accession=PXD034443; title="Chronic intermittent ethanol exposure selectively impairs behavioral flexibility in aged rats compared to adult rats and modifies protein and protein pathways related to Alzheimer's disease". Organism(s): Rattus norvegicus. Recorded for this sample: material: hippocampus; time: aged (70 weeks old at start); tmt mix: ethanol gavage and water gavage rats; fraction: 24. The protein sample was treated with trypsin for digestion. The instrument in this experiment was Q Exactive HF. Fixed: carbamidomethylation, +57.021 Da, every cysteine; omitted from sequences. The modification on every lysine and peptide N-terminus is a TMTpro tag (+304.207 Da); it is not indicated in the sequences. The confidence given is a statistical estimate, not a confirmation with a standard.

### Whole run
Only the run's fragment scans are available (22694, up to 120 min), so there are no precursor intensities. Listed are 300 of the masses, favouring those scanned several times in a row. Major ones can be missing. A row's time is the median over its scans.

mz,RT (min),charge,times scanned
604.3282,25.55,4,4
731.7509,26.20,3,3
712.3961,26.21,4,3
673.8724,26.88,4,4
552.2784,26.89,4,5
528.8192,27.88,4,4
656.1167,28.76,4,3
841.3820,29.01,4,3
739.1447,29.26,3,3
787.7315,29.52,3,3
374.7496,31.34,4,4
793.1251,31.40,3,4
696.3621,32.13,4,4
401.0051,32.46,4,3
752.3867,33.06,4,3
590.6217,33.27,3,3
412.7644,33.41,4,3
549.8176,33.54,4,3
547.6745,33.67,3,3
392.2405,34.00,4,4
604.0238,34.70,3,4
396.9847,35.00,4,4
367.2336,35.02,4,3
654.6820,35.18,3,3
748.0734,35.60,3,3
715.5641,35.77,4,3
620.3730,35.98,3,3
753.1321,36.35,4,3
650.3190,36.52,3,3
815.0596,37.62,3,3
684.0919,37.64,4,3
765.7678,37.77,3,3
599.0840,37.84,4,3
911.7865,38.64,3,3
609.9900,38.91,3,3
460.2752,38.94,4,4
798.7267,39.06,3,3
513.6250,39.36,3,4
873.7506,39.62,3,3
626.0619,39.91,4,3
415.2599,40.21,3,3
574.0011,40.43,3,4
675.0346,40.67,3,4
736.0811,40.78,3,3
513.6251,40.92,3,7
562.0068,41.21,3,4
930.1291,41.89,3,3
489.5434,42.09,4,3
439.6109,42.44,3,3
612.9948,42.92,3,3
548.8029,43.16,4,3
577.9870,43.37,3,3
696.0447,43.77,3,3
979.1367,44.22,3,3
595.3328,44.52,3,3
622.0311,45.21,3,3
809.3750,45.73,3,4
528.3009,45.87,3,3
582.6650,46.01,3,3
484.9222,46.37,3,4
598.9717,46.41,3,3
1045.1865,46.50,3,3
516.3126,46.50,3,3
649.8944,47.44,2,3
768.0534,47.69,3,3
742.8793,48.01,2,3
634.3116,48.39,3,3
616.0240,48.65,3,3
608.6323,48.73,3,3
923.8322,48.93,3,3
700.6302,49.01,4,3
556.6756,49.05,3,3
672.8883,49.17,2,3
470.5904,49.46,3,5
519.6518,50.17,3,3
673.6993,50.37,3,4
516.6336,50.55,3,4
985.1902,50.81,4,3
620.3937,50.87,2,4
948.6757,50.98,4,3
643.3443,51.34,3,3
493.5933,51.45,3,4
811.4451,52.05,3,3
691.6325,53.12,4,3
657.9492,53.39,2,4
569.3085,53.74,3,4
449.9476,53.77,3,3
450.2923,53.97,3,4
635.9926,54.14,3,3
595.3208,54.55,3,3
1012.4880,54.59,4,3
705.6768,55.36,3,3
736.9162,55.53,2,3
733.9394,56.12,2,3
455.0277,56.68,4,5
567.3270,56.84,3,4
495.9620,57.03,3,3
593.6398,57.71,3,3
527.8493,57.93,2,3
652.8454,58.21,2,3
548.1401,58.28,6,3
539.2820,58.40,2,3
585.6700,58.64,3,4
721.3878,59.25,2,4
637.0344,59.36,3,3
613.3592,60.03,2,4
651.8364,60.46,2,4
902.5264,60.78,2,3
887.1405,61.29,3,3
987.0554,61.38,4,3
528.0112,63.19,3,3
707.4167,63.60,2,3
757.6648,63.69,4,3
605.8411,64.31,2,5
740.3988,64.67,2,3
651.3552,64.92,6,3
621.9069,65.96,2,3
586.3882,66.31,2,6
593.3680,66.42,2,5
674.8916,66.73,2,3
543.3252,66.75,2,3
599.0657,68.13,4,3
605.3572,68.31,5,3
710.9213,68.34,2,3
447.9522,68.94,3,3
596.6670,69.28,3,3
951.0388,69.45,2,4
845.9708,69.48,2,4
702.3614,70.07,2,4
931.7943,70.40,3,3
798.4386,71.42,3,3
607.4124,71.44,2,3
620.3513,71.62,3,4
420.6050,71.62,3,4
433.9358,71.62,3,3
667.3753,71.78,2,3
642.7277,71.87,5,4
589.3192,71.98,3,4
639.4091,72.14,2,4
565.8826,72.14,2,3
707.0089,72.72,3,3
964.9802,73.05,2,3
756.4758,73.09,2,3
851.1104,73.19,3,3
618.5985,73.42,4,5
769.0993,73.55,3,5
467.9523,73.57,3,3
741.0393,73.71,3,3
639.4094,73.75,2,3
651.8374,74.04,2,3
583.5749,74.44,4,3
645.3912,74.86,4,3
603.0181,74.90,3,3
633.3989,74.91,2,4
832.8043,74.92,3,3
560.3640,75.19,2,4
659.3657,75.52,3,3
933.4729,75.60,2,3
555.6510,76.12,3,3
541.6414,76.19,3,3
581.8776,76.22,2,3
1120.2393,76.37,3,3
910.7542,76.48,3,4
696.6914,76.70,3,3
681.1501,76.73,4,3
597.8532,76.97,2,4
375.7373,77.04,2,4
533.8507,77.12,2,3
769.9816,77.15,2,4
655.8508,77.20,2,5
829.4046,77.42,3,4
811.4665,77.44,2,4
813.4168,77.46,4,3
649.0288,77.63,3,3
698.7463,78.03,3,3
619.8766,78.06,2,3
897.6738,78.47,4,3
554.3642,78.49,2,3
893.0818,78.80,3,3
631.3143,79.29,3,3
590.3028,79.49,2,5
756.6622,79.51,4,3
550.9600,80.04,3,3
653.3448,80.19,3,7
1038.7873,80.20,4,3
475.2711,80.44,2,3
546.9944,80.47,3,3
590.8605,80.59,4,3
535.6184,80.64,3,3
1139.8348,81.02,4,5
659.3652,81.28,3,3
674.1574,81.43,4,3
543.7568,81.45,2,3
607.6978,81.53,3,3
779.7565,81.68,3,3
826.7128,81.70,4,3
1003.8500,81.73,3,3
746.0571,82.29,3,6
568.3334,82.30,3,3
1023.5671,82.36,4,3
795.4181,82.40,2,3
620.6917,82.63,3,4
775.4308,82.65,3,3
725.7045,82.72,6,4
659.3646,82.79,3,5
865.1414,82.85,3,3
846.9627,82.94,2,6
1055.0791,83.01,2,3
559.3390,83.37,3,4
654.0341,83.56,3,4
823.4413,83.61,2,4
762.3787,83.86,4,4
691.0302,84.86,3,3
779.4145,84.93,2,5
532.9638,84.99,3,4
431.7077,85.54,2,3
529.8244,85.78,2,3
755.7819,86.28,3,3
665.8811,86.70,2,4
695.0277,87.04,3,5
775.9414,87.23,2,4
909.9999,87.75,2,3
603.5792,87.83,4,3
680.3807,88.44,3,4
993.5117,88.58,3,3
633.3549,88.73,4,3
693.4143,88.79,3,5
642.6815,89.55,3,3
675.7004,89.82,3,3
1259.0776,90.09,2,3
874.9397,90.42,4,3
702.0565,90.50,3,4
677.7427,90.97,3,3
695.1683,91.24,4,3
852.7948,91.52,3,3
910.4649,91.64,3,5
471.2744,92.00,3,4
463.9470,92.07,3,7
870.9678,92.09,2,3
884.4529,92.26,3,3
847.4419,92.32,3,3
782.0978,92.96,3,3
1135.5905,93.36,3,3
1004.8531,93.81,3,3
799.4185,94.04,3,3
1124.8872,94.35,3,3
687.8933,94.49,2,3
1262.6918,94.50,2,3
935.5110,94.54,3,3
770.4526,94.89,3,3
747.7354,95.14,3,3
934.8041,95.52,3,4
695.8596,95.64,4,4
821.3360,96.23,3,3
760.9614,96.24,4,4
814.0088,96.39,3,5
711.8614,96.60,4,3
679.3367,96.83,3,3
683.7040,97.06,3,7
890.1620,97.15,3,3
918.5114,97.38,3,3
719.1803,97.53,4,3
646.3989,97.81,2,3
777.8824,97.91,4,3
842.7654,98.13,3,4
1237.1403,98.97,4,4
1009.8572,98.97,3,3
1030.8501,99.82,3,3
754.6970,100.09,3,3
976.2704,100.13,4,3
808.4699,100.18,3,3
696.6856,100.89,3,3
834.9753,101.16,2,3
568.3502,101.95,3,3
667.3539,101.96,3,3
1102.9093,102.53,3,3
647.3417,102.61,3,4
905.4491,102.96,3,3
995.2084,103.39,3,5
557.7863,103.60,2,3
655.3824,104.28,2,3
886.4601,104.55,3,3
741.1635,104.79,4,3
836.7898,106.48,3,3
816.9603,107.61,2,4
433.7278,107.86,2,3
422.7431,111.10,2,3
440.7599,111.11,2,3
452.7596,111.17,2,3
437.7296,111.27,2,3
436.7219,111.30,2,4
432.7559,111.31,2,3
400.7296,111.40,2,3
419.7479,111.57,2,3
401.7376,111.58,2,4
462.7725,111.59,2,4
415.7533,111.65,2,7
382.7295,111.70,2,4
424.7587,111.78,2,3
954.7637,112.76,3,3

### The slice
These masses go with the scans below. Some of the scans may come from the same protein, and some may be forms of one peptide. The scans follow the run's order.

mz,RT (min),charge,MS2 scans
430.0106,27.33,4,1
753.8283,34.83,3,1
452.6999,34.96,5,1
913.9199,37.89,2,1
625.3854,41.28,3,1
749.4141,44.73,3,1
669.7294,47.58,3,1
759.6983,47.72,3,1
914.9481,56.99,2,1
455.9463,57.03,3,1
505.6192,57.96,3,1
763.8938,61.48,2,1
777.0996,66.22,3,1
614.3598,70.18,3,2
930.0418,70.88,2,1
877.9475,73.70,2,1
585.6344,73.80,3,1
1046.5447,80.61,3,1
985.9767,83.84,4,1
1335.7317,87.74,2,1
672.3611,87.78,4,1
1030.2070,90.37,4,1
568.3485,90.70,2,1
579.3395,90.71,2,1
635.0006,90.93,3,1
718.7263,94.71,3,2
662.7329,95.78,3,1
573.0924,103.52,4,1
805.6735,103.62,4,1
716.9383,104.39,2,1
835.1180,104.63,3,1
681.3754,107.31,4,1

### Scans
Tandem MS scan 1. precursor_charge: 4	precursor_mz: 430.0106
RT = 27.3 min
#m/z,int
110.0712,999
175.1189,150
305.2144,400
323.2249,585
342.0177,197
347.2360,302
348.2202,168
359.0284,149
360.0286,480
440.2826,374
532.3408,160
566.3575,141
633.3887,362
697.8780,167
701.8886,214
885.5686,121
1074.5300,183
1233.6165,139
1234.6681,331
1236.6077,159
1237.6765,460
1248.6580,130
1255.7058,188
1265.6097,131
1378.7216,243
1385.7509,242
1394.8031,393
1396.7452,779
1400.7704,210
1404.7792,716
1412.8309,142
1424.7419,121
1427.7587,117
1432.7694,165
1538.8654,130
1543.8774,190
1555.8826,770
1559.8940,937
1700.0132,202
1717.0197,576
Ranked matches: none found

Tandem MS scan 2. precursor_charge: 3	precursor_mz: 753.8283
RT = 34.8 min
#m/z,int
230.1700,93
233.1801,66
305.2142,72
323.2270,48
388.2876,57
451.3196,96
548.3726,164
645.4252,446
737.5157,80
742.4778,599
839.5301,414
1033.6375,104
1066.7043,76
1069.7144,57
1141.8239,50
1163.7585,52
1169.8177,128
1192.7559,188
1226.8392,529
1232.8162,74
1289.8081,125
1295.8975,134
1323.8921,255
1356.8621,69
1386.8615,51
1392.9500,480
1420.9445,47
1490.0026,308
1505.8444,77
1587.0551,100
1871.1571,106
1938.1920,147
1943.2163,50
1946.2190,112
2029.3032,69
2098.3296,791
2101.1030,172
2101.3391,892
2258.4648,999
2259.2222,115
Ranked matches: {"KKGPPPPPPK": 0.99}
From: Caskin-1 (Caskin1, Q8VHK2)
Peak assignments: [(742.48, "y4"), (1226.84, "b3"), (1392.95, "a5"), (645.43, "y3"), (839.53, "y5"), (1323.89, "b4"), (548.37, "y2"), (1295.90, "a4"), (1169.82, "b2"), (1033.64, "y7"), (451.32, "y1"), (737.52, "b1"), (305.21, "tag ion"), (1141.82, "a2"), (1420.94, "b5")]

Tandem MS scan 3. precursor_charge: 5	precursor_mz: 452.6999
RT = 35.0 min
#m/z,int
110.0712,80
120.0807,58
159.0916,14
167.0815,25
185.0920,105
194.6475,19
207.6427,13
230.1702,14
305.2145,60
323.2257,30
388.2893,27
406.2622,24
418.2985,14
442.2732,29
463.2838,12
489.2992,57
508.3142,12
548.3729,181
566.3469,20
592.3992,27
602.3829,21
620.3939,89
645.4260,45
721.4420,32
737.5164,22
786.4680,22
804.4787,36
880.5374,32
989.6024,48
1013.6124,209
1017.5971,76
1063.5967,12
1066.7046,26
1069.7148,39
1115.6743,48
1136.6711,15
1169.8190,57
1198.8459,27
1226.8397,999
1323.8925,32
The same neutral mass as scan 2, in a different charge state and at about the same time. Recurring here: scan 2's b1, b2, b3, b4, y2 and y3.
Ranked matches: {"KKGPPPPPPK": 0.98}
From: Caskin-1 (Caskin1, Q8VHK2)
Peak assignments: [(1226.84, "b3"), (548.37, "y2"), (305.21, "tag ion"), (1169.82, "b2"), (645.43, "y3"), (1323.89, "b4"), (1198.85, "a3"), (737.52, "b1")]

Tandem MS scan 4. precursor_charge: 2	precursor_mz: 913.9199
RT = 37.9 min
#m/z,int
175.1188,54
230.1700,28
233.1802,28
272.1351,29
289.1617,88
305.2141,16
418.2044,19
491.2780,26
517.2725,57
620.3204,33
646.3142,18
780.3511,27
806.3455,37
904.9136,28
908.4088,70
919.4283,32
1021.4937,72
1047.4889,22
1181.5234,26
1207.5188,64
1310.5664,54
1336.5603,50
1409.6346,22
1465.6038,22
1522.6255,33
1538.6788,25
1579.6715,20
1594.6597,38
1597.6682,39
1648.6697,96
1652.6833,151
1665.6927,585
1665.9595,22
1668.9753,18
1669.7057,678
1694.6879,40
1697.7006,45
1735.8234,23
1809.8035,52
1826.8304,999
Ranked matches: {"GEECQLCEVENR": 0.99}
From: Attractin (Atrn, Q99J86)
Peak assignments: [(1826.83, "p"), (289.16, "y2"), (1021.49, "b6"), (908.41, "b5"), (1207.52, "y9"), (517.27, "y4"), (175.12, "y1"), (1310.57, "b8"), (1336.56, "y10"), (806.35, "y6"), (620.32, "b3"), (919.43, "y7"), (272.14, "y2-NH3"), (904.91, "p-H2O^2"), (780.35, "b4"), (1181.52, "b7"), (491.28, "b2"), (1538.68, "b10"), (1409.63, "b9"), (1465.60, "y11"), (1047.49, "y8"), (418.20, "y3"), (646.31, "y5"), (305.21, "tag ion")]

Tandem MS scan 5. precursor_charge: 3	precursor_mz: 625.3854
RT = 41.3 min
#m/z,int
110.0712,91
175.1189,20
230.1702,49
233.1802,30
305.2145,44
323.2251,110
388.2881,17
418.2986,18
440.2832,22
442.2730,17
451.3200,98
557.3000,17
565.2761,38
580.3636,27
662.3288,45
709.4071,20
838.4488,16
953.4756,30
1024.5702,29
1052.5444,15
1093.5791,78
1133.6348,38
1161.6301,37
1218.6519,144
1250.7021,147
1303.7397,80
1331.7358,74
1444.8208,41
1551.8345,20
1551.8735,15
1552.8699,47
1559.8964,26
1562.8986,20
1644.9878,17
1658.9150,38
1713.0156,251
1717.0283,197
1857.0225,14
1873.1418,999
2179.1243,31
Ranked matches: {"IESEEVKK": 0.90}
From: SLIT-ROBO Rho GTPase-activating protein 1 (Srgap1, F1M287)
Peak assignments: [(451.32, "y1"), (305.21, "tag ion"), (418.30, "b1")]

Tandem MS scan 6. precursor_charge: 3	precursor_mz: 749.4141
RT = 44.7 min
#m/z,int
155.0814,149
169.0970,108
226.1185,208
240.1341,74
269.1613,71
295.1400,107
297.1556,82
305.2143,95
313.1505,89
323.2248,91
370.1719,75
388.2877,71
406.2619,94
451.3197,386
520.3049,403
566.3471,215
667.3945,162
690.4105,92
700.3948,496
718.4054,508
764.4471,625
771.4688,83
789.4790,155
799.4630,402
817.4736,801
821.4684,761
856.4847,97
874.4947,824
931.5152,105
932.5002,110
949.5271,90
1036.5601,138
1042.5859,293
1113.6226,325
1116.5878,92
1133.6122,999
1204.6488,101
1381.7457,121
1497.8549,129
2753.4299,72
Ranked matches: {"TNPTVGPAAPSQGPTDK": 0.99}
From: SLIT-ROBO Rho GTPase-activating protein 1 (Srgap1, F1M287)
Peak assignments: [(1133.61, "y8"), (874.49, "b6"), (817.47, "b5"), (821.47, "y5"), (764.45, "y4"), (718.41, "b4"), (700.39, "b4-H2O"), (520.30, "b2"), (799.46, "b5-H2O"), (451.32, "y1"), (1113.62, "b9"), (1042.59, "b8"), (566.35, "y2"), (226.12, "int GPA"), (667.39, "y3"), (789.48, "a5"), (155.08, "int GP"), (1036.56, "y7"), (932.50, "y6-NH3"), (169.10, "int PA"), (295.14, "int NPT-H2O"), (931.52, "y6-H2O"), (1204.65, "y9"), (856.48, "b6-H2O"), (305.21, "tag ion"), (406.26, "b1"), (1116.59, "y8-NH3"), (690.41, "a4"), (949.53, "y6"), (313.15, "int NPT"), (297.16, "int GPAA"), (370.17, "int PSQG"), (240.13, "int PAA")]

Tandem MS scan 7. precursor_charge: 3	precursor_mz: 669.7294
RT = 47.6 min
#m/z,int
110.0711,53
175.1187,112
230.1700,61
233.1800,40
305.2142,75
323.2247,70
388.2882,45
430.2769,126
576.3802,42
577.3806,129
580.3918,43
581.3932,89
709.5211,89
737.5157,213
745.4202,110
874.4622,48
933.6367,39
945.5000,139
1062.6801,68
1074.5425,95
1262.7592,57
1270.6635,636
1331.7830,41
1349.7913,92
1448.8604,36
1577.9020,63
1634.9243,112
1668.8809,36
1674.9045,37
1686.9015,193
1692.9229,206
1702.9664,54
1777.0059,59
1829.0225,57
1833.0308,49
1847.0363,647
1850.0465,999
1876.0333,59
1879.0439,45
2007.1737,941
Ranked matches: {"KPVEAESVEGVVR": 0.99}
From: Integrator complex subunit 4 (Ints4, A0ABK0M8R3)
Peak assignments: [(2007.17, "p"), (1270.66, "y12"), (737.52, "b1"), (945.50, "y9"), (430.28, "y4"), (175.12, "y1"), (1634.92, "b10"), (745.42, "y7"), (1074.54, "y10"), (1349.79, "b7"), (709.52, "a1"), (305.21, "tag ion"), (1062.68, "b4"), (1577.90, "b9"), (1262.76, "b6"), (874.46, "y8"), (1331.78, "b7-H2O"), (933.64, "b3"), (1448.86, "b8")]

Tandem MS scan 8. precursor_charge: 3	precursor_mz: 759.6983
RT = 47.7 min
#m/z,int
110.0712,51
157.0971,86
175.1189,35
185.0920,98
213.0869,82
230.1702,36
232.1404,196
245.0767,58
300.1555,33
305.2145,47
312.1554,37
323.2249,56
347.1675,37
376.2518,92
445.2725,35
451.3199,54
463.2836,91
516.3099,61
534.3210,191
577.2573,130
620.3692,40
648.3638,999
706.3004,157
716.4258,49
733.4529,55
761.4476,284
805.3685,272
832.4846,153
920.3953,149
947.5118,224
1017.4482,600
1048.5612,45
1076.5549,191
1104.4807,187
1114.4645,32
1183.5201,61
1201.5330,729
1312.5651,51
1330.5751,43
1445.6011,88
Ranked matches: {"ASANLADEPSPDVETEDGR": 0.99}
From: Caskin-1 (Caskin1, Q8VHK2)
Peak assignments: [(648.36, "b4"), (1201.53, "y11"), (1017.45, "y9"), (761.45, "b5"), (805.37, "y7"), (947.51, "b7"), (232.14, "y2"), (1076.55, "b8"), (534.32, "b3"), (1104.48, "y10"), (706.30, "y6"), (832.48, "b6"), (920.40, "y8"), (577.26, "y5"), (185.09, "int PS"), (376.25, "b1"), (463.28, "b2"), (1445.60, "y13"), (157.10, "int PS-CO"), (213.09, "int PD"), (1183.52, "y11-H2O"), (516.31, "b3-H2O"), (245.08, "int DE"), (733.45, "a5"), (1312.57, "y12-H2O"), (305.21, "tag ion"), (1048.56, "a8"), (1330.58, "y12"), (620.37, "a4"), (312.16, "int PDV"), (347.17, "y3"), (445.27, "b2-H2O"), (175.12, "y1"), (300.16, "int LAD")]

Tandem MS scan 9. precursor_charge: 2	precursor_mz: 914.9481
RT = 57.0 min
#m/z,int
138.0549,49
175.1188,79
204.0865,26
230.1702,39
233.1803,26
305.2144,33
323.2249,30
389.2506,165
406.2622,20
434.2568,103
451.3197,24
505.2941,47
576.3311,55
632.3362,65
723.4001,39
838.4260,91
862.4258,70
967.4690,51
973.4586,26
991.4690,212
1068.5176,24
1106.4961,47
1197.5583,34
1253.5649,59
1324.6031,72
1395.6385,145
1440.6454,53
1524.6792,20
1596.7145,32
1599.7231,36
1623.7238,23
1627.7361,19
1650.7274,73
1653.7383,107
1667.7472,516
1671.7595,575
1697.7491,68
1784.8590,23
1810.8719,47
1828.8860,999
Ranked matches: {"EAAFDETEQDLTR": 0.99}
From: RNA helicase (Rig1, A0A8I6GKW7)
Peak assignments: [(1828.89, "p"), (991.47, "y8"), (389.25, "y3"), (1395.64, "y12"), (434.26, "b1"), (838.43, "b5"), (175.12, "y1"), (1324.60, "y11"), (862.43, "y7"), (632.34, "y5"), (1253.56, "y10"), (576.33, "b3"), (1440.65, "b10"), (967.47, "b6"), (505.29, "b2"), (1106.50, "y9"), (723.40, "b4"), (1197.56, "b8"), (305.21, "tag ion"), (973.46, "y8-H2O"), (1068.52, "b7"), (406.26, "a1")]

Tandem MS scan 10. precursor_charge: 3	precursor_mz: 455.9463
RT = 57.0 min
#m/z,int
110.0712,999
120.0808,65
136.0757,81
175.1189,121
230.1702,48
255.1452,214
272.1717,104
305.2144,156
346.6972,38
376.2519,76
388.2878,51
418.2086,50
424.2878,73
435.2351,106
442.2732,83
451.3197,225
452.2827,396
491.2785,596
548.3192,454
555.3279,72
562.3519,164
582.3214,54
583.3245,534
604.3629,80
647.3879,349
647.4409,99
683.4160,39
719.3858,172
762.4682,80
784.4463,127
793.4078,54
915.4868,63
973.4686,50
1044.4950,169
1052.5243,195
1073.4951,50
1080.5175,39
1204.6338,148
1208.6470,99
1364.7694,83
Ranked matches: {"ADIDLT[-18.0106]K": 0.45, "ADLDIT[-18.0106]K": 0.45}
The I/L forms fit the peaks equally well.
From: Small ribosomal subunit protein uS13 (Rps18, P62271) (or a close relative)
Peak assignments for the first candidate: [(491.28, "b2"), (451.32, "y1"), (719.39, "b4"), (305.21, "tag ion"), (647.44, "y3"), (604.36, "b3"), (762.47, "y4"), (376.25, "b1"), (683.42, "p^2")]

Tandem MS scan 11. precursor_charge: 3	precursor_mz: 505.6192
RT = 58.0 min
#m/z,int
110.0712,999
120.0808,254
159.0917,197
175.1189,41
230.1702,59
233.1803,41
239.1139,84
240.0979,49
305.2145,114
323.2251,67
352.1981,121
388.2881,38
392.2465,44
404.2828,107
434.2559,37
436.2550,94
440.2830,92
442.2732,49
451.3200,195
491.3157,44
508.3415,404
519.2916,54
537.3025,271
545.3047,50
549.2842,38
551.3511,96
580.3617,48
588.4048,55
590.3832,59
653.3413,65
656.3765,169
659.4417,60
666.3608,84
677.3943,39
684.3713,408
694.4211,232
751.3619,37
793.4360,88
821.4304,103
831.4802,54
Ranked matches: {"MTFHWGK": 0.99}
From: Receptor-type tyrosine-protein phosphatase zeta (Ptprz1, Q62656)
Peak assignments: [(110.07, "H immonium"), (684.37, "b3"), (508.34, "y2"), (537.30, "b2"), (120.08, "F immonium"), (694.42, "y3"), (159.09, "W immonium"), (451.32, "y1"), (656.38, "a3"), (305.21, "tag ion"), (821.43, "b4"), (436.26, "b1"), (793.44, "a4"), (666.36, "b3-H2O"), (519.29, "b2-H2O"), (831.48, "y4"), (491.32, "y2-NH3"), (677.39, "y3-NH3")]

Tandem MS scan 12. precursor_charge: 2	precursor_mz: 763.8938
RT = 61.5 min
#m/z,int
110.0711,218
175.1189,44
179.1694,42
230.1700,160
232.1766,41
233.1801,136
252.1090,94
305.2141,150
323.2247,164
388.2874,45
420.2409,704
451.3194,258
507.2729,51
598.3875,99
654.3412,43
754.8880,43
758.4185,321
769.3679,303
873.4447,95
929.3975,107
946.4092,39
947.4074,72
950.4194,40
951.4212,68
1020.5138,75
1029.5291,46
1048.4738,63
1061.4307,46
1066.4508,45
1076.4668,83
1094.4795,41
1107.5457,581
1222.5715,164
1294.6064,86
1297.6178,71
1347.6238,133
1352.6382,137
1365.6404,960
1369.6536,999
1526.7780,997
Ranked matches: {"N[+0.9840]SFDCFK": 0.99}
From: Electrogenic aspartate/glutamate antiporter SLC25A12, mitochondrial (Slc25a12, F1LX07) (or a close relative)
Peak assignments: [(1526.78, "p"), (420.24, "b1"), (1107.55, "y6"), (758.42, "y3"), (769.37, "b4"), (451.32, "y1"), (305.21, "tag ion"), (929.40, "b5"), (598.39, "y2"), (873.44, "y4"), (1076.47, "b6"), (1020.51, "y5"), (1048.47, "a6"), (507.27, "b2"), (654.34, "b3"), (754.89, "p-H2O^2")]

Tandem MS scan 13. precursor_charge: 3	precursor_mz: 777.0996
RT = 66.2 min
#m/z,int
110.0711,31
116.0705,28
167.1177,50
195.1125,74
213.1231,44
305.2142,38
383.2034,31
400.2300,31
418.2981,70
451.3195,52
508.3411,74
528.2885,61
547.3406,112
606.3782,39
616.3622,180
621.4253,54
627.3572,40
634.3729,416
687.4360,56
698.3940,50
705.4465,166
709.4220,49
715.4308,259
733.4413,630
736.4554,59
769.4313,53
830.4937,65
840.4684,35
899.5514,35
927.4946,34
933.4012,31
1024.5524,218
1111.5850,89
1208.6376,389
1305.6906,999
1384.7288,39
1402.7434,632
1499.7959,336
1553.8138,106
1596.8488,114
Ranked matches: {"LESVPPPPPSPSAAAVGAPGAR": 0.99}
From: Arf-GAP with GTPase, ANK repeat and PH domain-containing protein 2 (Agap2, Q8CGU4)
Peak assignments: [(1305.69, "y15"), (1402.74, "y16"), (733.44, "b4"), (634.37, "b3"), (1208.64, "y14"), (1499.80, "y17"), (715.43, "b4-H2O"), (1024.55, "y12"), (616.36, "b3-H2O"), (705.45, "a4"), (1596.85, "y18"), (547.34, "b2"), (1111.59, "y13"), (195.11, "int PP"), (418.30, "b1"), (830.49, "b5"), (528.29, "y6"), (769.43, "y9"), (698.39, "y8"), (167.12, "int PP-CO"), (627.36, "y7"), (606.38, "a3"), (1384.73, "y16-H2O"), (305.21, "tag ion"), (840.47, "y10"), (927.49, "y11"), (400.23, "y4"), (383.20, "y4-NH3")]

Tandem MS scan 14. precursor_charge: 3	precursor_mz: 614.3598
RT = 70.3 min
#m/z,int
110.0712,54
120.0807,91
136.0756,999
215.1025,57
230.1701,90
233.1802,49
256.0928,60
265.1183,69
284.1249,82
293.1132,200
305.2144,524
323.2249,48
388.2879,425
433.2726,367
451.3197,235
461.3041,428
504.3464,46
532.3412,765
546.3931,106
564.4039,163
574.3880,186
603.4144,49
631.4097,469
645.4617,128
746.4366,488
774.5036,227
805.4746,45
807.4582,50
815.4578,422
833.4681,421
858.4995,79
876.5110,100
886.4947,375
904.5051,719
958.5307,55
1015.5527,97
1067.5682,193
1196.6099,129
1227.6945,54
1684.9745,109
Ranked matches: no peptide assigned

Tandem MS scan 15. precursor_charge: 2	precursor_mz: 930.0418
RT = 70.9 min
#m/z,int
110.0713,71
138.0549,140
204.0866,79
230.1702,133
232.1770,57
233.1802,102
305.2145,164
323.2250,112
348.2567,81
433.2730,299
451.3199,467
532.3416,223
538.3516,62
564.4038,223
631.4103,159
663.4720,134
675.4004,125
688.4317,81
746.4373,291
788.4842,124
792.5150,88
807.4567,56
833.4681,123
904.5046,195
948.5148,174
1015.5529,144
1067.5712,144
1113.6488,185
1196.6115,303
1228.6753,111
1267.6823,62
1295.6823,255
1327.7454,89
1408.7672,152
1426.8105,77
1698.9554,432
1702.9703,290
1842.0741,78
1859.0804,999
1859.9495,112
Ranked matches: {"QVVDSAYEVIK": 0.99}
From: L-lactate dehydrogenase A chain (Ldha, P04642)
Peak assignments: [(1859.08, "p"), (451.32, "y1"), (1196.61, "b8"), (433.27, "b1"), (746.44, "b4"), (1295.68, "b9"), (532.34, "b2"), (564.40, "y2"), (904.50, "b6"), (1113.65, "y7"), (305.21, "tag ion"), (631.41, "b3"), (1408.77, "b10"), (1067.57, "b7"), (663.47, "y3"), (833.47, "b5"), (1228.68, "y8"), (1327.75, "y9"), (792.52, "y4"), (1426.81, "y10"), (1267.68, "a9")]

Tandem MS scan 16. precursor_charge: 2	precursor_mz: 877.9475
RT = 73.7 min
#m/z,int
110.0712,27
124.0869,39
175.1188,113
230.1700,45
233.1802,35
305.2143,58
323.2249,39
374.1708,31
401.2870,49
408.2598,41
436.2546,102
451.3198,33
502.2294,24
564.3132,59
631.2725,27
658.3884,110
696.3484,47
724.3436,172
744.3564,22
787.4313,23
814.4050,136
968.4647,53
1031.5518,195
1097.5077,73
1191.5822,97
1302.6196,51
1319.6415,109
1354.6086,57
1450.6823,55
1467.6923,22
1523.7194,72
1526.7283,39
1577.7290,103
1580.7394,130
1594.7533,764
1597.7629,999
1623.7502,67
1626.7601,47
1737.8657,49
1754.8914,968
Ranked matches: {"MQCPFEQELLR": 0.99}
From: Actin-associated protein FAM107A (RGD1306327, A6K0B1)
Peak assignments: [(1754.89, "p"), (1031.55, "y8"), (724.34, "b3"), (175.12, "y1"), (658.39, "y5"), (1319.64, "y10"), (436.25, "b1"), (1191.58, "y9"), (1097.51, "b6"), (564.31, "b2"), (305.21, "tag ion"), (1354.61, "b8"), (968.46, "b5"), (1302.62, "y10-NH3"), (401.29, "y3"), (696.35, "a3"), (408.26, "a1"), (374.17, "int PFE"), (631.27, "int PFEQE"), (502.23, "int PFEQ"), (787.43, "y6"), (1467.69, "b9"), (744.36, "int PFEQEL")]

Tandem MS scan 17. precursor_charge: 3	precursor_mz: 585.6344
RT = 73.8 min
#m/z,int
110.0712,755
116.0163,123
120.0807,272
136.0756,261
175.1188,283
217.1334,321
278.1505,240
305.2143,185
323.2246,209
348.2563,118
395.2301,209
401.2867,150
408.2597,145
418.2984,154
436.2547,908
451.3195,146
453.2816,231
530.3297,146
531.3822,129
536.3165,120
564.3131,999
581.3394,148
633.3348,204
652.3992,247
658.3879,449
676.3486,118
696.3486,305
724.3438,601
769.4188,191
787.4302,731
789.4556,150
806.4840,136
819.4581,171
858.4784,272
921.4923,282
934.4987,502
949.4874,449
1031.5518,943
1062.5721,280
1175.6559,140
The same neutral mass as scan 16, at another charge and at about the same time. The peaks in common include that scan's b1, b2, b3, y1, y3, y5, y6 and y8.
Ranked matches: {"MQCPFEQELLR": 0.99}
From: Actin-associated protein FAM107A (RGD1306327, A6K0B1)
Peak assignments: [(564.31, "b2"), (1031.55, "y8"), (436.25, "b1"), (787.43, "y6"), (724.34, "b3"), (934.50, "y7"), (658.39, "y5"), (696.35, "a3"), (175.12, "y1"), (120.08, "F immonium"), (769.42, "y6-H2O"), (305.21, "tag ion"), (401.29, "y3"), (530.33, "y4"), (408.26, "a1"), (536.32, "a2")]

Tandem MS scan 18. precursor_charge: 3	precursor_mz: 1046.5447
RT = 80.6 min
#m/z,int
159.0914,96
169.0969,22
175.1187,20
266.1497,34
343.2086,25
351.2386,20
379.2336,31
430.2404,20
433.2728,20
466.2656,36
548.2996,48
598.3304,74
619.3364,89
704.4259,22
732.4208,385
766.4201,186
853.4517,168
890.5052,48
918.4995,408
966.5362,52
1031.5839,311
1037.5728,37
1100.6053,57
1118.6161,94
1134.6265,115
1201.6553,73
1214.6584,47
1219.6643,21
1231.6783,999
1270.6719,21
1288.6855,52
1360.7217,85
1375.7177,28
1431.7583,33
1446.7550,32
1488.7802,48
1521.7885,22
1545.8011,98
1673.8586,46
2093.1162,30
Ranked matches: {"QDALWISTSSAGAGGAEPPALSPAPASPAR": 0.99}
From: Arf-GAP with GTPase, ANK repeat and PH domain-containing protein 2 (Agap2, Q8CGU4)
Peak assignments: [(1231.68, "y13"), (918.50, "b5"), (732.42, "b4"), (1031.58, "b6"), (766.42, "y8"), (853.45, "y9"), (1134.63, "y12"), (1545.80, "y17"), (159.09, "W immonium"), (1118.62, "b7"), (619.34, "b3"), (1360.72, "y14"), (598.33, "y6"), (1201.66, "b8-H2O"), (1100.61, "b7-H2O"), (1288.69, "b9-H2O"), (966.54, "y10"), (890.51, "a5"), (1488.78, "y16"), (548.30, "b2"), (1214.66, "y13-NH3"), (1673.86, "y19"), (1037.57, "y11"), (466.27, "int PPALS"), (266.15, "int PPA"), (1431.76, "y15"), (1446.76, "b11-H2O"), (379.23, "int PPAL"), (1375.72, "b10-H2O"), (343.21, "y3"), (169.10, "int PA"), (1521.79, "b12"), (704.43, "a4"), (1219.66, "b8"), (433.27, "b1"), (175.12, "y1"), (430.24, "y4")]

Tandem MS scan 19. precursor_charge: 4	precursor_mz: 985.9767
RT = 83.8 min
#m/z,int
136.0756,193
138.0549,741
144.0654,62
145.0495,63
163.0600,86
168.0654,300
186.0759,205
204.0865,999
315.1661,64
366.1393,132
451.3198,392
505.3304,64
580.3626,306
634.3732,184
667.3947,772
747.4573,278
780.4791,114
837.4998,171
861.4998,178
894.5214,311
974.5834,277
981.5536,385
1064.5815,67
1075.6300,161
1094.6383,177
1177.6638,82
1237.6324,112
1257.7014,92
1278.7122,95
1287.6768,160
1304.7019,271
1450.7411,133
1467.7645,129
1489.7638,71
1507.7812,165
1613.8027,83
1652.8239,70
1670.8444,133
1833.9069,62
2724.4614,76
Ranked matches: no peptide assigned

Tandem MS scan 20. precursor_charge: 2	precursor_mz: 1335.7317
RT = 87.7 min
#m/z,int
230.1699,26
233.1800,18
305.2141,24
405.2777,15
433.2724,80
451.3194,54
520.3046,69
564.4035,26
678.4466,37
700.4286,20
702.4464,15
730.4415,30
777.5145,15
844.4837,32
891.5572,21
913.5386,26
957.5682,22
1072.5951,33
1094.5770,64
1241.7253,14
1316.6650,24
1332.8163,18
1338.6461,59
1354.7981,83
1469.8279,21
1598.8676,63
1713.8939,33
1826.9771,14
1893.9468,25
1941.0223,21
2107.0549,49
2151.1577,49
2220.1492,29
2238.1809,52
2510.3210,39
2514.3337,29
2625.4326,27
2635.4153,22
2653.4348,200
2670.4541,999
Ranked matches: {"QSPINIDEDLTQVNVNLK + a sodium ion in place of a proton (+21.982 Da) (site open)": 0.90}
From: Receptor-type tyrosine-protein phosphatase zeta (Ptprz1, Q62656)
Peak assignments: [(2670.45, "p"), (433.27, "b1"), (520.30, "b2"), (1598.87, "y11"), (1338.65, "b9"), (451.32, "y1"), (2238.18, "y17"), (2151.16, "y16"), (2107.05, "b16"), (678.45, "y3"), (1713.89, "y12"), (1072.60, "b7"), (844.48, "b5"), (730.44, "b4"), (2220.15, "b17"), (564.40, "y2"), (1893.95, "b14"), (305.21, "tag ion"), (957.57, "b6"), (1941.02, "y14"), (891.56, "y5"), (1469.83, "y10"), (1332.82, "y9"), (702.45, "a4"), (405.28, "a1"), (777.51, "y4"), (1826.98, "y13")]

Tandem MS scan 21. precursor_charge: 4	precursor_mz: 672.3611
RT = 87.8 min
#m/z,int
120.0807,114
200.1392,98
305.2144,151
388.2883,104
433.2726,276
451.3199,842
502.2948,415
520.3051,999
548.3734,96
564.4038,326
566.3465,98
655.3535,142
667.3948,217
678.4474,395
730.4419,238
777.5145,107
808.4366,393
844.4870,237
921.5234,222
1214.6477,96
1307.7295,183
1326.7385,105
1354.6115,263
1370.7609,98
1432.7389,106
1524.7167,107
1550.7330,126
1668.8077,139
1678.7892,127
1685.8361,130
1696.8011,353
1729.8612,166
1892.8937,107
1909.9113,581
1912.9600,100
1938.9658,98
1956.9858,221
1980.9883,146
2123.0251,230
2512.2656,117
Compared with scan 20, this peptide measures about 15.97 Da heavier. The peaks in common include scan 20's b1, b2, b4, b5, y1, y2, y3 and y4. Moved by the same mass: that scan's b9 to 1354.61, b14 to 1909.91, b16 to 2123.03, y12 to 1729.86, y14 to 1956.99.
Ranked matches: {"QSPINIDEDLTQVNVNLK + a calcium ion in place of two protons (+37.947 Da) (site open)": 0.90}
From: Receptor-type tyrosine-protein phosphatase zeta (Ptprz1, Q62656)
Peak assignments: [(520.31, "b2"), (451.32, "y1"), (1909.91, "b14"), (502.29, "b2-H2O"), (678.45, "y3"), (1696.80, "b12"), (564.40, "y2"), (433.27, "b1"), (1354.61, "b9"), (730.44, "b4"), (844.49, "b5"), (2123.03, "b16"), (1956.99, "y14"), (1729.86, "y12"), (305.21, "tag ion"), (1668.81, "a12"), (1678.79, "b12-H2O"), (1550.73, "b11-H2O"), (777.51, "y4"), (1892.89, "b14-NH3"), (1938.97, "y14-H2O")]

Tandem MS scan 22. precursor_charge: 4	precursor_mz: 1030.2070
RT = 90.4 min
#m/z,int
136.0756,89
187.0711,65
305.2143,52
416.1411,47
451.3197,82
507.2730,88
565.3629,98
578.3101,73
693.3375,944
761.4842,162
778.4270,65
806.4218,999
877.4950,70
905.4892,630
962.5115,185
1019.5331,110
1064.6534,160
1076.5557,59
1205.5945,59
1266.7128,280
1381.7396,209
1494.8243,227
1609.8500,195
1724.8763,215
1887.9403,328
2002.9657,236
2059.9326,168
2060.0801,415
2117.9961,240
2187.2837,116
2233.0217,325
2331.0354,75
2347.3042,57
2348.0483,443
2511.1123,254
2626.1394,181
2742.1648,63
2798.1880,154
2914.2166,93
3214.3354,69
Ranked matches: {"SDADLVGGGEDGDDYDDDDYDDIDSDRFPVNK": 0.99}
From: Receptor-type tyrosine-protein phosphatase zeta (Ptprz1, Q62656)
Peak assignments: [(806.42, "b5"), (693.34, "b4"), (905.49, "b6"), (2348.05, "y17"), (1887.94, "y13"), (2233.02, "y16"), (1266.71, "y8"), (2511.11, "y18"), (2118.00, "y15"), (2002.97, "y14"), (1494.82, "y10"), (1724.88, "y12"), (1381.74, "y9"), (1609.85, "y11"), (962.51, "b7"), (2626.14, "y19"), (761.48, "y4"), (1064.65, "y6"), (2798.19, "y21"), (1019.53, "b8"), (565.36, "y2"), (136.08, "Y immonium"), (507.27, "b2"), (451.32, "y1"), (2331.04, "y17-NH3"), (578.31, "b3"), (877.50, "a6"), (187.07, "int DA"), (778.43, "a5"), (1076.56, "b9"), (1205.59, "b10"), (305.21, "tag ion")]

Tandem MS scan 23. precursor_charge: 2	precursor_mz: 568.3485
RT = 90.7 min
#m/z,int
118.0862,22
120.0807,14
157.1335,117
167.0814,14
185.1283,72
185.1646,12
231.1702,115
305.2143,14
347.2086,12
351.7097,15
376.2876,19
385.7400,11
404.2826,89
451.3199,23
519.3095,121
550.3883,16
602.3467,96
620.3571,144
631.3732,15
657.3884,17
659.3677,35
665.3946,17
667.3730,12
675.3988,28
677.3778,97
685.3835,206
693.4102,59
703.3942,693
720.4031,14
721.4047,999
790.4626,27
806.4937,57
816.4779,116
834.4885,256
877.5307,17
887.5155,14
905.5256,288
Ranked matches: {"VDTTIALV": 0.99}
From: Arf-GAP with GTPase, ANK repeat and PH domain-containing protein 2 (Agap2, Q8CGU4)
Peak assignments: [(721.40, "b4"), (703.39, "b4-H2O"), (905.53, "b6"), (834.49, "b5"), (620.36, "b3"), (519.31, "b2"), (157.13, "int IA-CO"), (816.48, "b5-H2O"), (231.17, "y2"), (602.35, "b3-H2O"), (404.28, "b1"), (185.13, "int IA"), (693.41, "a4"), (806.49, "a5"), (118.09, "y1"), (376.29, "a1"), (877.53, "a6"), (305.21, "tag ion"), (887.52, "b6-H2O")]

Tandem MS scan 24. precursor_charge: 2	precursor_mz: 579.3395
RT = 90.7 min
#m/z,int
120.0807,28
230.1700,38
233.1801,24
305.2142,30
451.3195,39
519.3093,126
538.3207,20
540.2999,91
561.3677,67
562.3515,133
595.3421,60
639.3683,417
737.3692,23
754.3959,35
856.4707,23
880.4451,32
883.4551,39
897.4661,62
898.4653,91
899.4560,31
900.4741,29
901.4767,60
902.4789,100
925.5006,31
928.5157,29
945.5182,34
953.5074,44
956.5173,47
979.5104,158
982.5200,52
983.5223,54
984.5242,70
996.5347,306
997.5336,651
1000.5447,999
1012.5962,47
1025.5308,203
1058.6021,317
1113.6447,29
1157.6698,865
Ranked matches: unknown

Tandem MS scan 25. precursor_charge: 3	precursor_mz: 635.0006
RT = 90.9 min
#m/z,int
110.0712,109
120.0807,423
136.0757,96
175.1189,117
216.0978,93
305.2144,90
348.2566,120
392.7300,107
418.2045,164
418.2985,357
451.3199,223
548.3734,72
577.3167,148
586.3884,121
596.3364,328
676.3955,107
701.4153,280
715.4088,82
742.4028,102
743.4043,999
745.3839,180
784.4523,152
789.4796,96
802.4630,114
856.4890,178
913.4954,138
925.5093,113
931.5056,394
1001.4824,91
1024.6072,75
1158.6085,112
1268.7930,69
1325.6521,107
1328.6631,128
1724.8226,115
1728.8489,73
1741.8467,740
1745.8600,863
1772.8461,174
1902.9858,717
Ranked matches: none found

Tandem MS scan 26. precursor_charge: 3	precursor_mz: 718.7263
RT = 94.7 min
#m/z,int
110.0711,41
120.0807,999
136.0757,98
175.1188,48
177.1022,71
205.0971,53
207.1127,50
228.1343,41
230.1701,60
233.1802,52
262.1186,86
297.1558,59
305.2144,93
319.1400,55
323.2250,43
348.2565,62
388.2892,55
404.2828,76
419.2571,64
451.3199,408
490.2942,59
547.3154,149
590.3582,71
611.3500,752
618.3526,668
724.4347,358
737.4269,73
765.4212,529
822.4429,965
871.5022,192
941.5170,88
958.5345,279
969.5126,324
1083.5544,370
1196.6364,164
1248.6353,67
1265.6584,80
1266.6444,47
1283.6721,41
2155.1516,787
Ranked matches: {"NAGAFGFNISFLCK": 0.99}
From: Protein diaphanous homolog 1 (Diaph1, F1M775)
Peak assignments: [(120.08, "F immonium"), (822.44, "b6"), (611.35, "y2"), (618.35, "b4"), (765.42, "b5"), (451.32, "y1"), (1083.55, "b8"), (724.43, "y3"), (969.51, "b7"), (958.53, "y5"), (871.50, "y4"), (1196.64, "b9"), (547.32, "b3"), (305.21, "tag ion"), (941.52, "y5-NH3"), (262.12, "int FN"), (1265.66, "b10-H2O"), (737.43, "a5"), (590.36, "a4"), (177.10, "int FG-CO"), (419.26, "b1"), (490.29, "b2"), (319.14, "int GFN"), (205.10, "int FG"), (1266.64, "b10-NH3"), (1283.67, "b10"), (228.13, "int NI")]

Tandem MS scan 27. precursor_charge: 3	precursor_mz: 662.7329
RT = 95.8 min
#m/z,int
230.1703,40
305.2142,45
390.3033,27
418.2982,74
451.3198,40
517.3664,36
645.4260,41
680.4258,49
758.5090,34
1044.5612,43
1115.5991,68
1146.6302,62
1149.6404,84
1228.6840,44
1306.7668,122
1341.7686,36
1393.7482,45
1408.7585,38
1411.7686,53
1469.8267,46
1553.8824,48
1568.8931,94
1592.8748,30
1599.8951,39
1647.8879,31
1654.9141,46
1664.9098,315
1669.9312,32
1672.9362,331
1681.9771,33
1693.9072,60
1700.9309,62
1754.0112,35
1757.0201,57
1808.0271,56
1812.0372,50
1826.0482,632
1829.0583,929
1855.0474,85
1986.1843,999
Ranked matches: {"IVQLLAGVADQTK and a sodium ion in place of a proton (+21.982 Da), position not fixed by the fragments": 0.90}
From: Electrogenic aspartate/glutamate antiporter SLC25A12, mitochondrial (Slc25a12, F1LX07)
Peak assignments: [(1986.18, "p"), (1306.77, "b10"), (1568.89, "y12"), (418.30, "b1"), (1115.60, "y8"), (680.43, "y3"), (1469.83, "y11"), (305.21, "tag ion"), (1228.68, "y9"), (1044.56, "y7"), (645.43, "b3"), (451.32, "y1"), (517.37, "b2"), (1341.77, "y10"), (758.51, "b4"), (390.30, "a1")]

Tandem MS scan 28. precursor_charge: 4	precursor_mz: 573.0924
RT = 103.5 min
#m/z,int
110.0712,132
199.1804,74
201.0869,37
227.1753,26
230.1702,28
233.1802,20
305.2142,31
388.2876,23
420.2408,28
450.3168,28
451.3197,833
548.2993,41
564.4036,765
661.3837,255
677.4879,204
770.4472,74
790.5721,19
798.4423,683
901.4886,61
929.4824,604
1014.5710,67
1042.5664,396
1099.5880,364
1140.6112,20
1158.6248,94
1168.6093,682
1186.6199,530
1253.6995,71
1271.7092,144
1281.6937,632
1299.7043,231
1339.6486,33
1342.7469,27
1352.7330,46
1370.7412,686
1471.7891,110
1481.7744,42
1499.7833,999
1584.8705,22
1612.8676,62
Ranked matches: {"DGALHMIGSLAEILLK": 0.99}
From: Importin 7 (Predicted), isoform CRA_c (Ipo7, A6I801)
Peak assignments: [(1499.78, "b12"), (451.32, "y1"), (564.40, "y2"), (1370.74, "b11"), (798.44, "b5"), (1168.61, "b9-H2O"), (1281.69, "b10-H2O"), (929.48, "b6"), (1186.62, "b9"), (1042.57, "b7"), (1099.59, "b8"), (661.38, "b4"), (1299.70, "b10"), (677.49, "y3"), (1271.71, "a10"), (110.07, "H immonium"), (1471.79, "a12"), (1158.62, "a9"), (770.45, "a5"), (199.18, "int IL-CO"), (1014.57, "a7"), (1612.87, "b13"), (901.49, "a6"), (1352.73, "b11-H2O"), (1481.77, "b12-H2O"), (548.30, "b3"), (201.09, "int AE"), (305.21, "tag ion"), (420.24, "b1"), (1342.75, "a11"), (227.18, "int IL"), (1584.87, "a13"), (790.57, "y4")]

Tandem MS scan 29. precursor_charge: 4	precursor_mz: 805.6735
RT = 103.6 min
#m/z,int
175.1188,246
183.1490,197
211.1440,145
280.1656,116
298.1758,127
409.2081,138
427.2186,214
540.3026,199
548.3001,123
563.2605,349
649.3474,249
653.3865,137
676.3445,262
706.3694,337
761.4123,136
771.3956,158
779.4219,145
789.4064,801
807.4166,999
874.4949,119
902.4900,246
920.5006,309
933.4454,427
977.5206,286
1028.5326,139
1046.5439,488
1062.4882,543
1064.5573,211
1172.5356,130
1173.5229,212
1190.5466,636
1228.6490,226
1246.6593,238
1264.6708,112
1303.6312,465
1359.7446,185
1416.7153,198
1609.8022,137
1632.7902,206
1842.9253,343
Ranked matches: {"GEGTGTLGSISLPLSELLQEEQLCLDR": 0.99}
From: Extended synaptotagmin-1 (Esyt1, Q9Z1X1)
Peak assignments: [(807.42, "b6"), (789.41, "b6-H2O"), (1190.55, "y9"), (1062.49, "y8"), (1046.54, "b9-H2O"), (1303.63, "y10"), (933.45, "y7"), (563.26, "y4"), (1842.93, "y15"), (706.37, "b5"), (920.50, "b7"), (977.52, "b8"), (676.34, "y5"), (649.35, "b4"), (902.49, "b7-H2O"), (175.12, "y1"), (1246.66, "b11-H2O"), (427.22, "int PLSE"), (1173.52, "y9-NH3"), (1064.56, "b9"), (1632.79, "y13"), (540.30, "int PLSEL"), (1416.72, "y11"), (183.15, "int LP-CO"), (1359.74, "b12-H2O"), (211.14, "int LP"), (779.42, "a6"), (653.39, "int PLSELL"), (1172.54, "y9-H2O"), (298.18, "int SLP"), (548.30, "b3"), (280.17, "int SLP-H2O"), (1264.67, "b11")]

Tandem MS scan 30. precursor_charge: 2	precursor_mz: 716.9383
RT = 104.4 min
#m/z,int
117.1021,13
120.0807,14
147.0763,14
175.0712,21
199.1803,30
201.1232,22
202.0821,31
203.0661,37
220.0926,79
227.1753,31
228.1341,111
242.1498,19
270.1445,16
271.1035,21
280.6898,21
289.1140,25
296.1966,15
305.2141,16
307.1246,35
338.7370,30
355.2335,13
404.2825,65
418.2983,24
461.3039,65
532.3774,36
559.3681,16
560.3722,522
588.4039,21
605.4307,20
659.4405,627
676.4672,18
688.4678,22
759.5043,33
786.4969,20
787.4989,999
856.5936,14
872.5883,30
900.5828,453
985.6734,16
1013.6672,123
Ranked matches: {"VGVVQLLLSSN": 0.99}
From: Caskin-1 (Caskin1, Q8VHK2)
Peak assignments: [(787.50, "b5"), (659.44, "b4"), (560.37, "b3"), (900.58, "b6"), (1013.67, "b7"), (228.13, "int VQ"), (220.09, "y2"), (461.30, "b2"), (404.28, "b1"), (203.07, "y2-NH3"), (532.38, "a3"), (307.12, "y3"), (759.50, "a5"), (227.18, "int LL"), (202.08, "y2-H2O"), (199.18, "int LL-CO"), (872.59, "a6"), (289.11, "y3-H2O"), (201.12, "int LS"), (175.07, "int SS"), (242.15, "int QL"), (985.67, "a7"), (305.21, "tag ion"), (147.08, "int SS-CO"), (355.23, "int QLL")]

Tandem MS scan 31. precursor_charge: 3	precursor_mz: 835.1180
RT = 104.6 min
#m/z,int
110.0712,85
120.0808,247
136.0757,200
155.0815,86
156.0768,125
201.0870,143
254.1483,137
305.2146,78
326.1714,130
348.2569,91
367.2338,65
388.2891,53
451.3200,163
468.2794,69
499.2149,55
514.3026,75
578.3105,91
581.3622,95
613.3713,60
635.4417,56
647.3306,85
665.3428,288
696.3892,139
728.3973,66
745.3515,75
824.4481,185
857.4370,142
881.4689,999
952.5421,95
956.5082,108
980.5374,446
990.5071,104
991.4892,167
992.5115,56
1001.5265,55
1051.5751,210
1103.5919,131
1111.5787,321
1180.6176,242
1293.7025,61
Ranked matches: {"YIDQGVAELVPGVLFVDEVH": 0.99}
From: RuvB-like 1 (Ruvbl1, P60123)
Peak assignments: [(881.47, "b5"), (980.54, "b6"), (1111.58, "y10"), (120.08, "F immonium"), (1180.62, "b8"), (1051.58, "b7"), (136.08, "Y immonium"), (824.45, "b4"), (201.09, "int AE"), (696.39, "b3"), (254.15, "int VPG"), (156.08, "y1"), (952.54, "a6"), (581.36, "b2"), (155.08, "int PG"), (110.07, "H immonium"), (305.21, "tag ion"), (514.30, "int PGVLF"), (745.35, "y6"), (468.28, "b1"), (367.23, "int LVPG"), (1293.70, "b9"), (613.37, "int PGVLFV"), (499.21, "y4")]

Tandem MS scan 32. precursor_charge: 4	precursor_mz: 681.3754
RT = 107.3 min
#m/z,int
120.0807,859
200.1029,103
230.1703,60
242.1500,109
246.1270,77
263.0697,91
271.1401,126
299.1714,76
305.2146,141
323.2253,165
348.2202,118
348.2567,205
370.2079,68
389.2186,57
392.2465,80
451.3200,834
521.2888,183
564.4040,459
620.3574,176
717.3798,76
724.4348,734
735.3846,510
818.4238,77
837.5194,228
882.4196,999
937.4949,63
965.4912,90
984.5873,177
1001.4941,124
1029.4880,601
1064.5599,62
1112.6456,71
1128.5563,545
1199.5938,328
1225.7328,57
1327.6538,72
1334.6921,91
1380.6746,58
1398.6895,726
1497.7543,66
Ranked matches: {"SEVDM[+15.9949]FVAQAVLQFLCLK": 0.99}
From: Sad1 and UNC84 domain containing 1 (Get4, A0A8I6A965)
Peak assignments: [(882.42, "b5"), (120.08, "F immonium"), (451.32, "y1"), (724.43, "y3"), (1398.69, "b10"), (1029.49, "b6"), (1128.56, "b7"), (735.38, "b4"), (564.40, "y2"), (1199.59, "b8"), (837.52, "y4"), (521.29, "b2"), (984.59, "y5"), (620.36, "b3"), (305.21, "tag ion"), (271.14, "int AQA"), (1001.49, "a6"), (242.15, "int LQ"), (200.10, "int AQ"), (1334.69, "b10-CH4SO"), (263.07, "int DM[+15.9949]"), (965.49, "b6-CH4SO"), (392.25, "b1"), (818.42, "b5-CH4SO"), (717.38, "b4-H2O"), (299.17, "int VAQ"), (1327.65, "b9"), (1112.65, "y6"), (370.21, "int VAQA"), (1497.75, "b11"), (1064.56, "b7-CH4SO"), (1380.67, "b10-H2O"), (389.22, "int LQF"), (1225.73, "y7")]

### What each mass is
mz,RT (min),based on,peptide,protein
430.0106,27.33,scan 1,unknown,-
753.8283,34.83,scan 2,KKGPPPPPPK,Caskin1
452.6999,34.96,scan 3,KKGPPPPPPK,Caskin1
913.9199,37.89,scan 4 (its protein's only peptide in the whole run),GEECQLCEVENR,Atrn (rests on one peptide)
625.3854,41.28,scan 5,IESEEVKK,Srgap1
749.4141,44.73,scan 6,TNPTVGPAAPSQGPTDK,Srgap1
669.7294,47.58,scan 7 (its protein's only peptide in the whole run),KPVEAESVEGVVR,Ints4 (rests on one peptide)
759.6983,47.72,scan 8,ASANLADEPSPDVETEDGR,Caskin1
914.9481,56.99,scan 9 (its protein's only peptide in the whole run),EAAFDETEQDLTR,Rig1 (rests on one peptide)
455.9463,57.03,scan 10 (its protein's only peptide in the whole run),ADIDLT[-18.0106]K (I or L uncertain),Rps18 (or a close relative) (rests on one peptide)
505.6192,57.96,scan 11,MTFHWGK,Ptprz1
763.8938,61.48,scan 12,N[+0.9840]SFDCFK,Slc25a12 (or a close relative)
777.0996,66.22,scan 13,LESVPPPPPSPSAAAVGAPGAR,Agap2
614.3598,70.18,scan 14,unknown,-
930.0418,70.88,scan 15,QVVDSAYEVIK,Ldha
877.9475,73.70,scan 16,MQCPFEQELLR,Actin-associated protein FAM107A (A6K0B1)
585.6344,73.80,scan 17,MQCPFEQELLR,Actin-associated protein FAM107A (A6K0B1)
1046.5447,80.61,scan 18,QDALWISTSSAGAGGAEPPALSPAPASPAR,Agap2
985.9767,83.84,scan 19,unknown,-
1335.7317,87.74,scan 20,"QSPINIDEDLTQVNVNLK and a sodium ion in place of a proton (+21.982 Da), position not fixed by the fragments",Ptprz1
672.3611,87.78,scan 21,QSPINIDEDLTQVNVNLK + a calcium ion in place of two protons (+37.947 Da) (site open),Ptprz1
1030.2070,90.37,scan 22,SDADLVGGGEDGDDYDDDDYDDIDSDRFPVNK,Ptprz1
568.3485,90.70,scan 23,VDTTIALV,Agap2
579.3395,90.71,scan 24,unknown,-
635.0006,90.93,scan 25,unknown,-
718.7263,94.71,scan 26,NAGAFGFNISFLCK,Diaph1
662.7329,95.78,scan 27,IVQLLAGVADQTK + a sodium ion in place of a proton (+21.982 Da) (site open),Slc25a12
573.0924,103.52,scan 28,DGALHMIGSLAEILLK,Ipo7
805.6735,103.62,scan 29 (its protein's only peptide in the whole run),GEGTGTLGSISLPLSELLQEEQLCLDR,Esyt1 (rests on one peptide)
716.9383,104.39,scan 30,VGVVQLLLSSN,Caskin1
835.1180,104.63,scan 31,YIDQGVAELVPGVLFVDEVH,Ruvbl1
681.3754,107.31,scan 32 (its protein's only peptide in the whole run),SEVDM[+15.9949]FVAQAVLQFLCLK,Get4 (rests on one peptide)

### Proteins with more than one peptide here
- Scans 2, 3, 8 and 30: 3 peptides of Caskin-1 (Caskin1, Q8VHK2). These scans cover residues 161-171, 943-952 and 959-977 of its 1430 residues.
- Scans 5 and 6: 2 peptides of SLIT-ROBO Rho GTPase-activating protein 1 (Srgap1, F1M287). These scans cover residues 371-378 and 1065-1081 of its 1085 residues.
- Scans 11, 20, 21 and 22: 3 peptides of Receptor-type tyrosine-protein phosphatase zeta (Ptprz1, Q62656). These scans cover residues 61-78, 126-132 and 1416-1447 of its 2316 residues.
- Scans 12 and 27: 2 peptides of Electrogenic aspartate/glutamate antiporter SLC25A12, mitochondrial (Slc25a12, F1LX07). These scans cover residues 56-68 and 370-376 of its 676 residues. 1 of the peptides could also come from a close relative.
- Scans 13, 18 and 23: 3 peptides of Arf-GAP with GTPase, ANK repeat and PH domain-containing protein 2 (Agap2, Q8CGU4). These scans cover residues 24-45, 73-102 and 1179-1186 of its 1186 residues.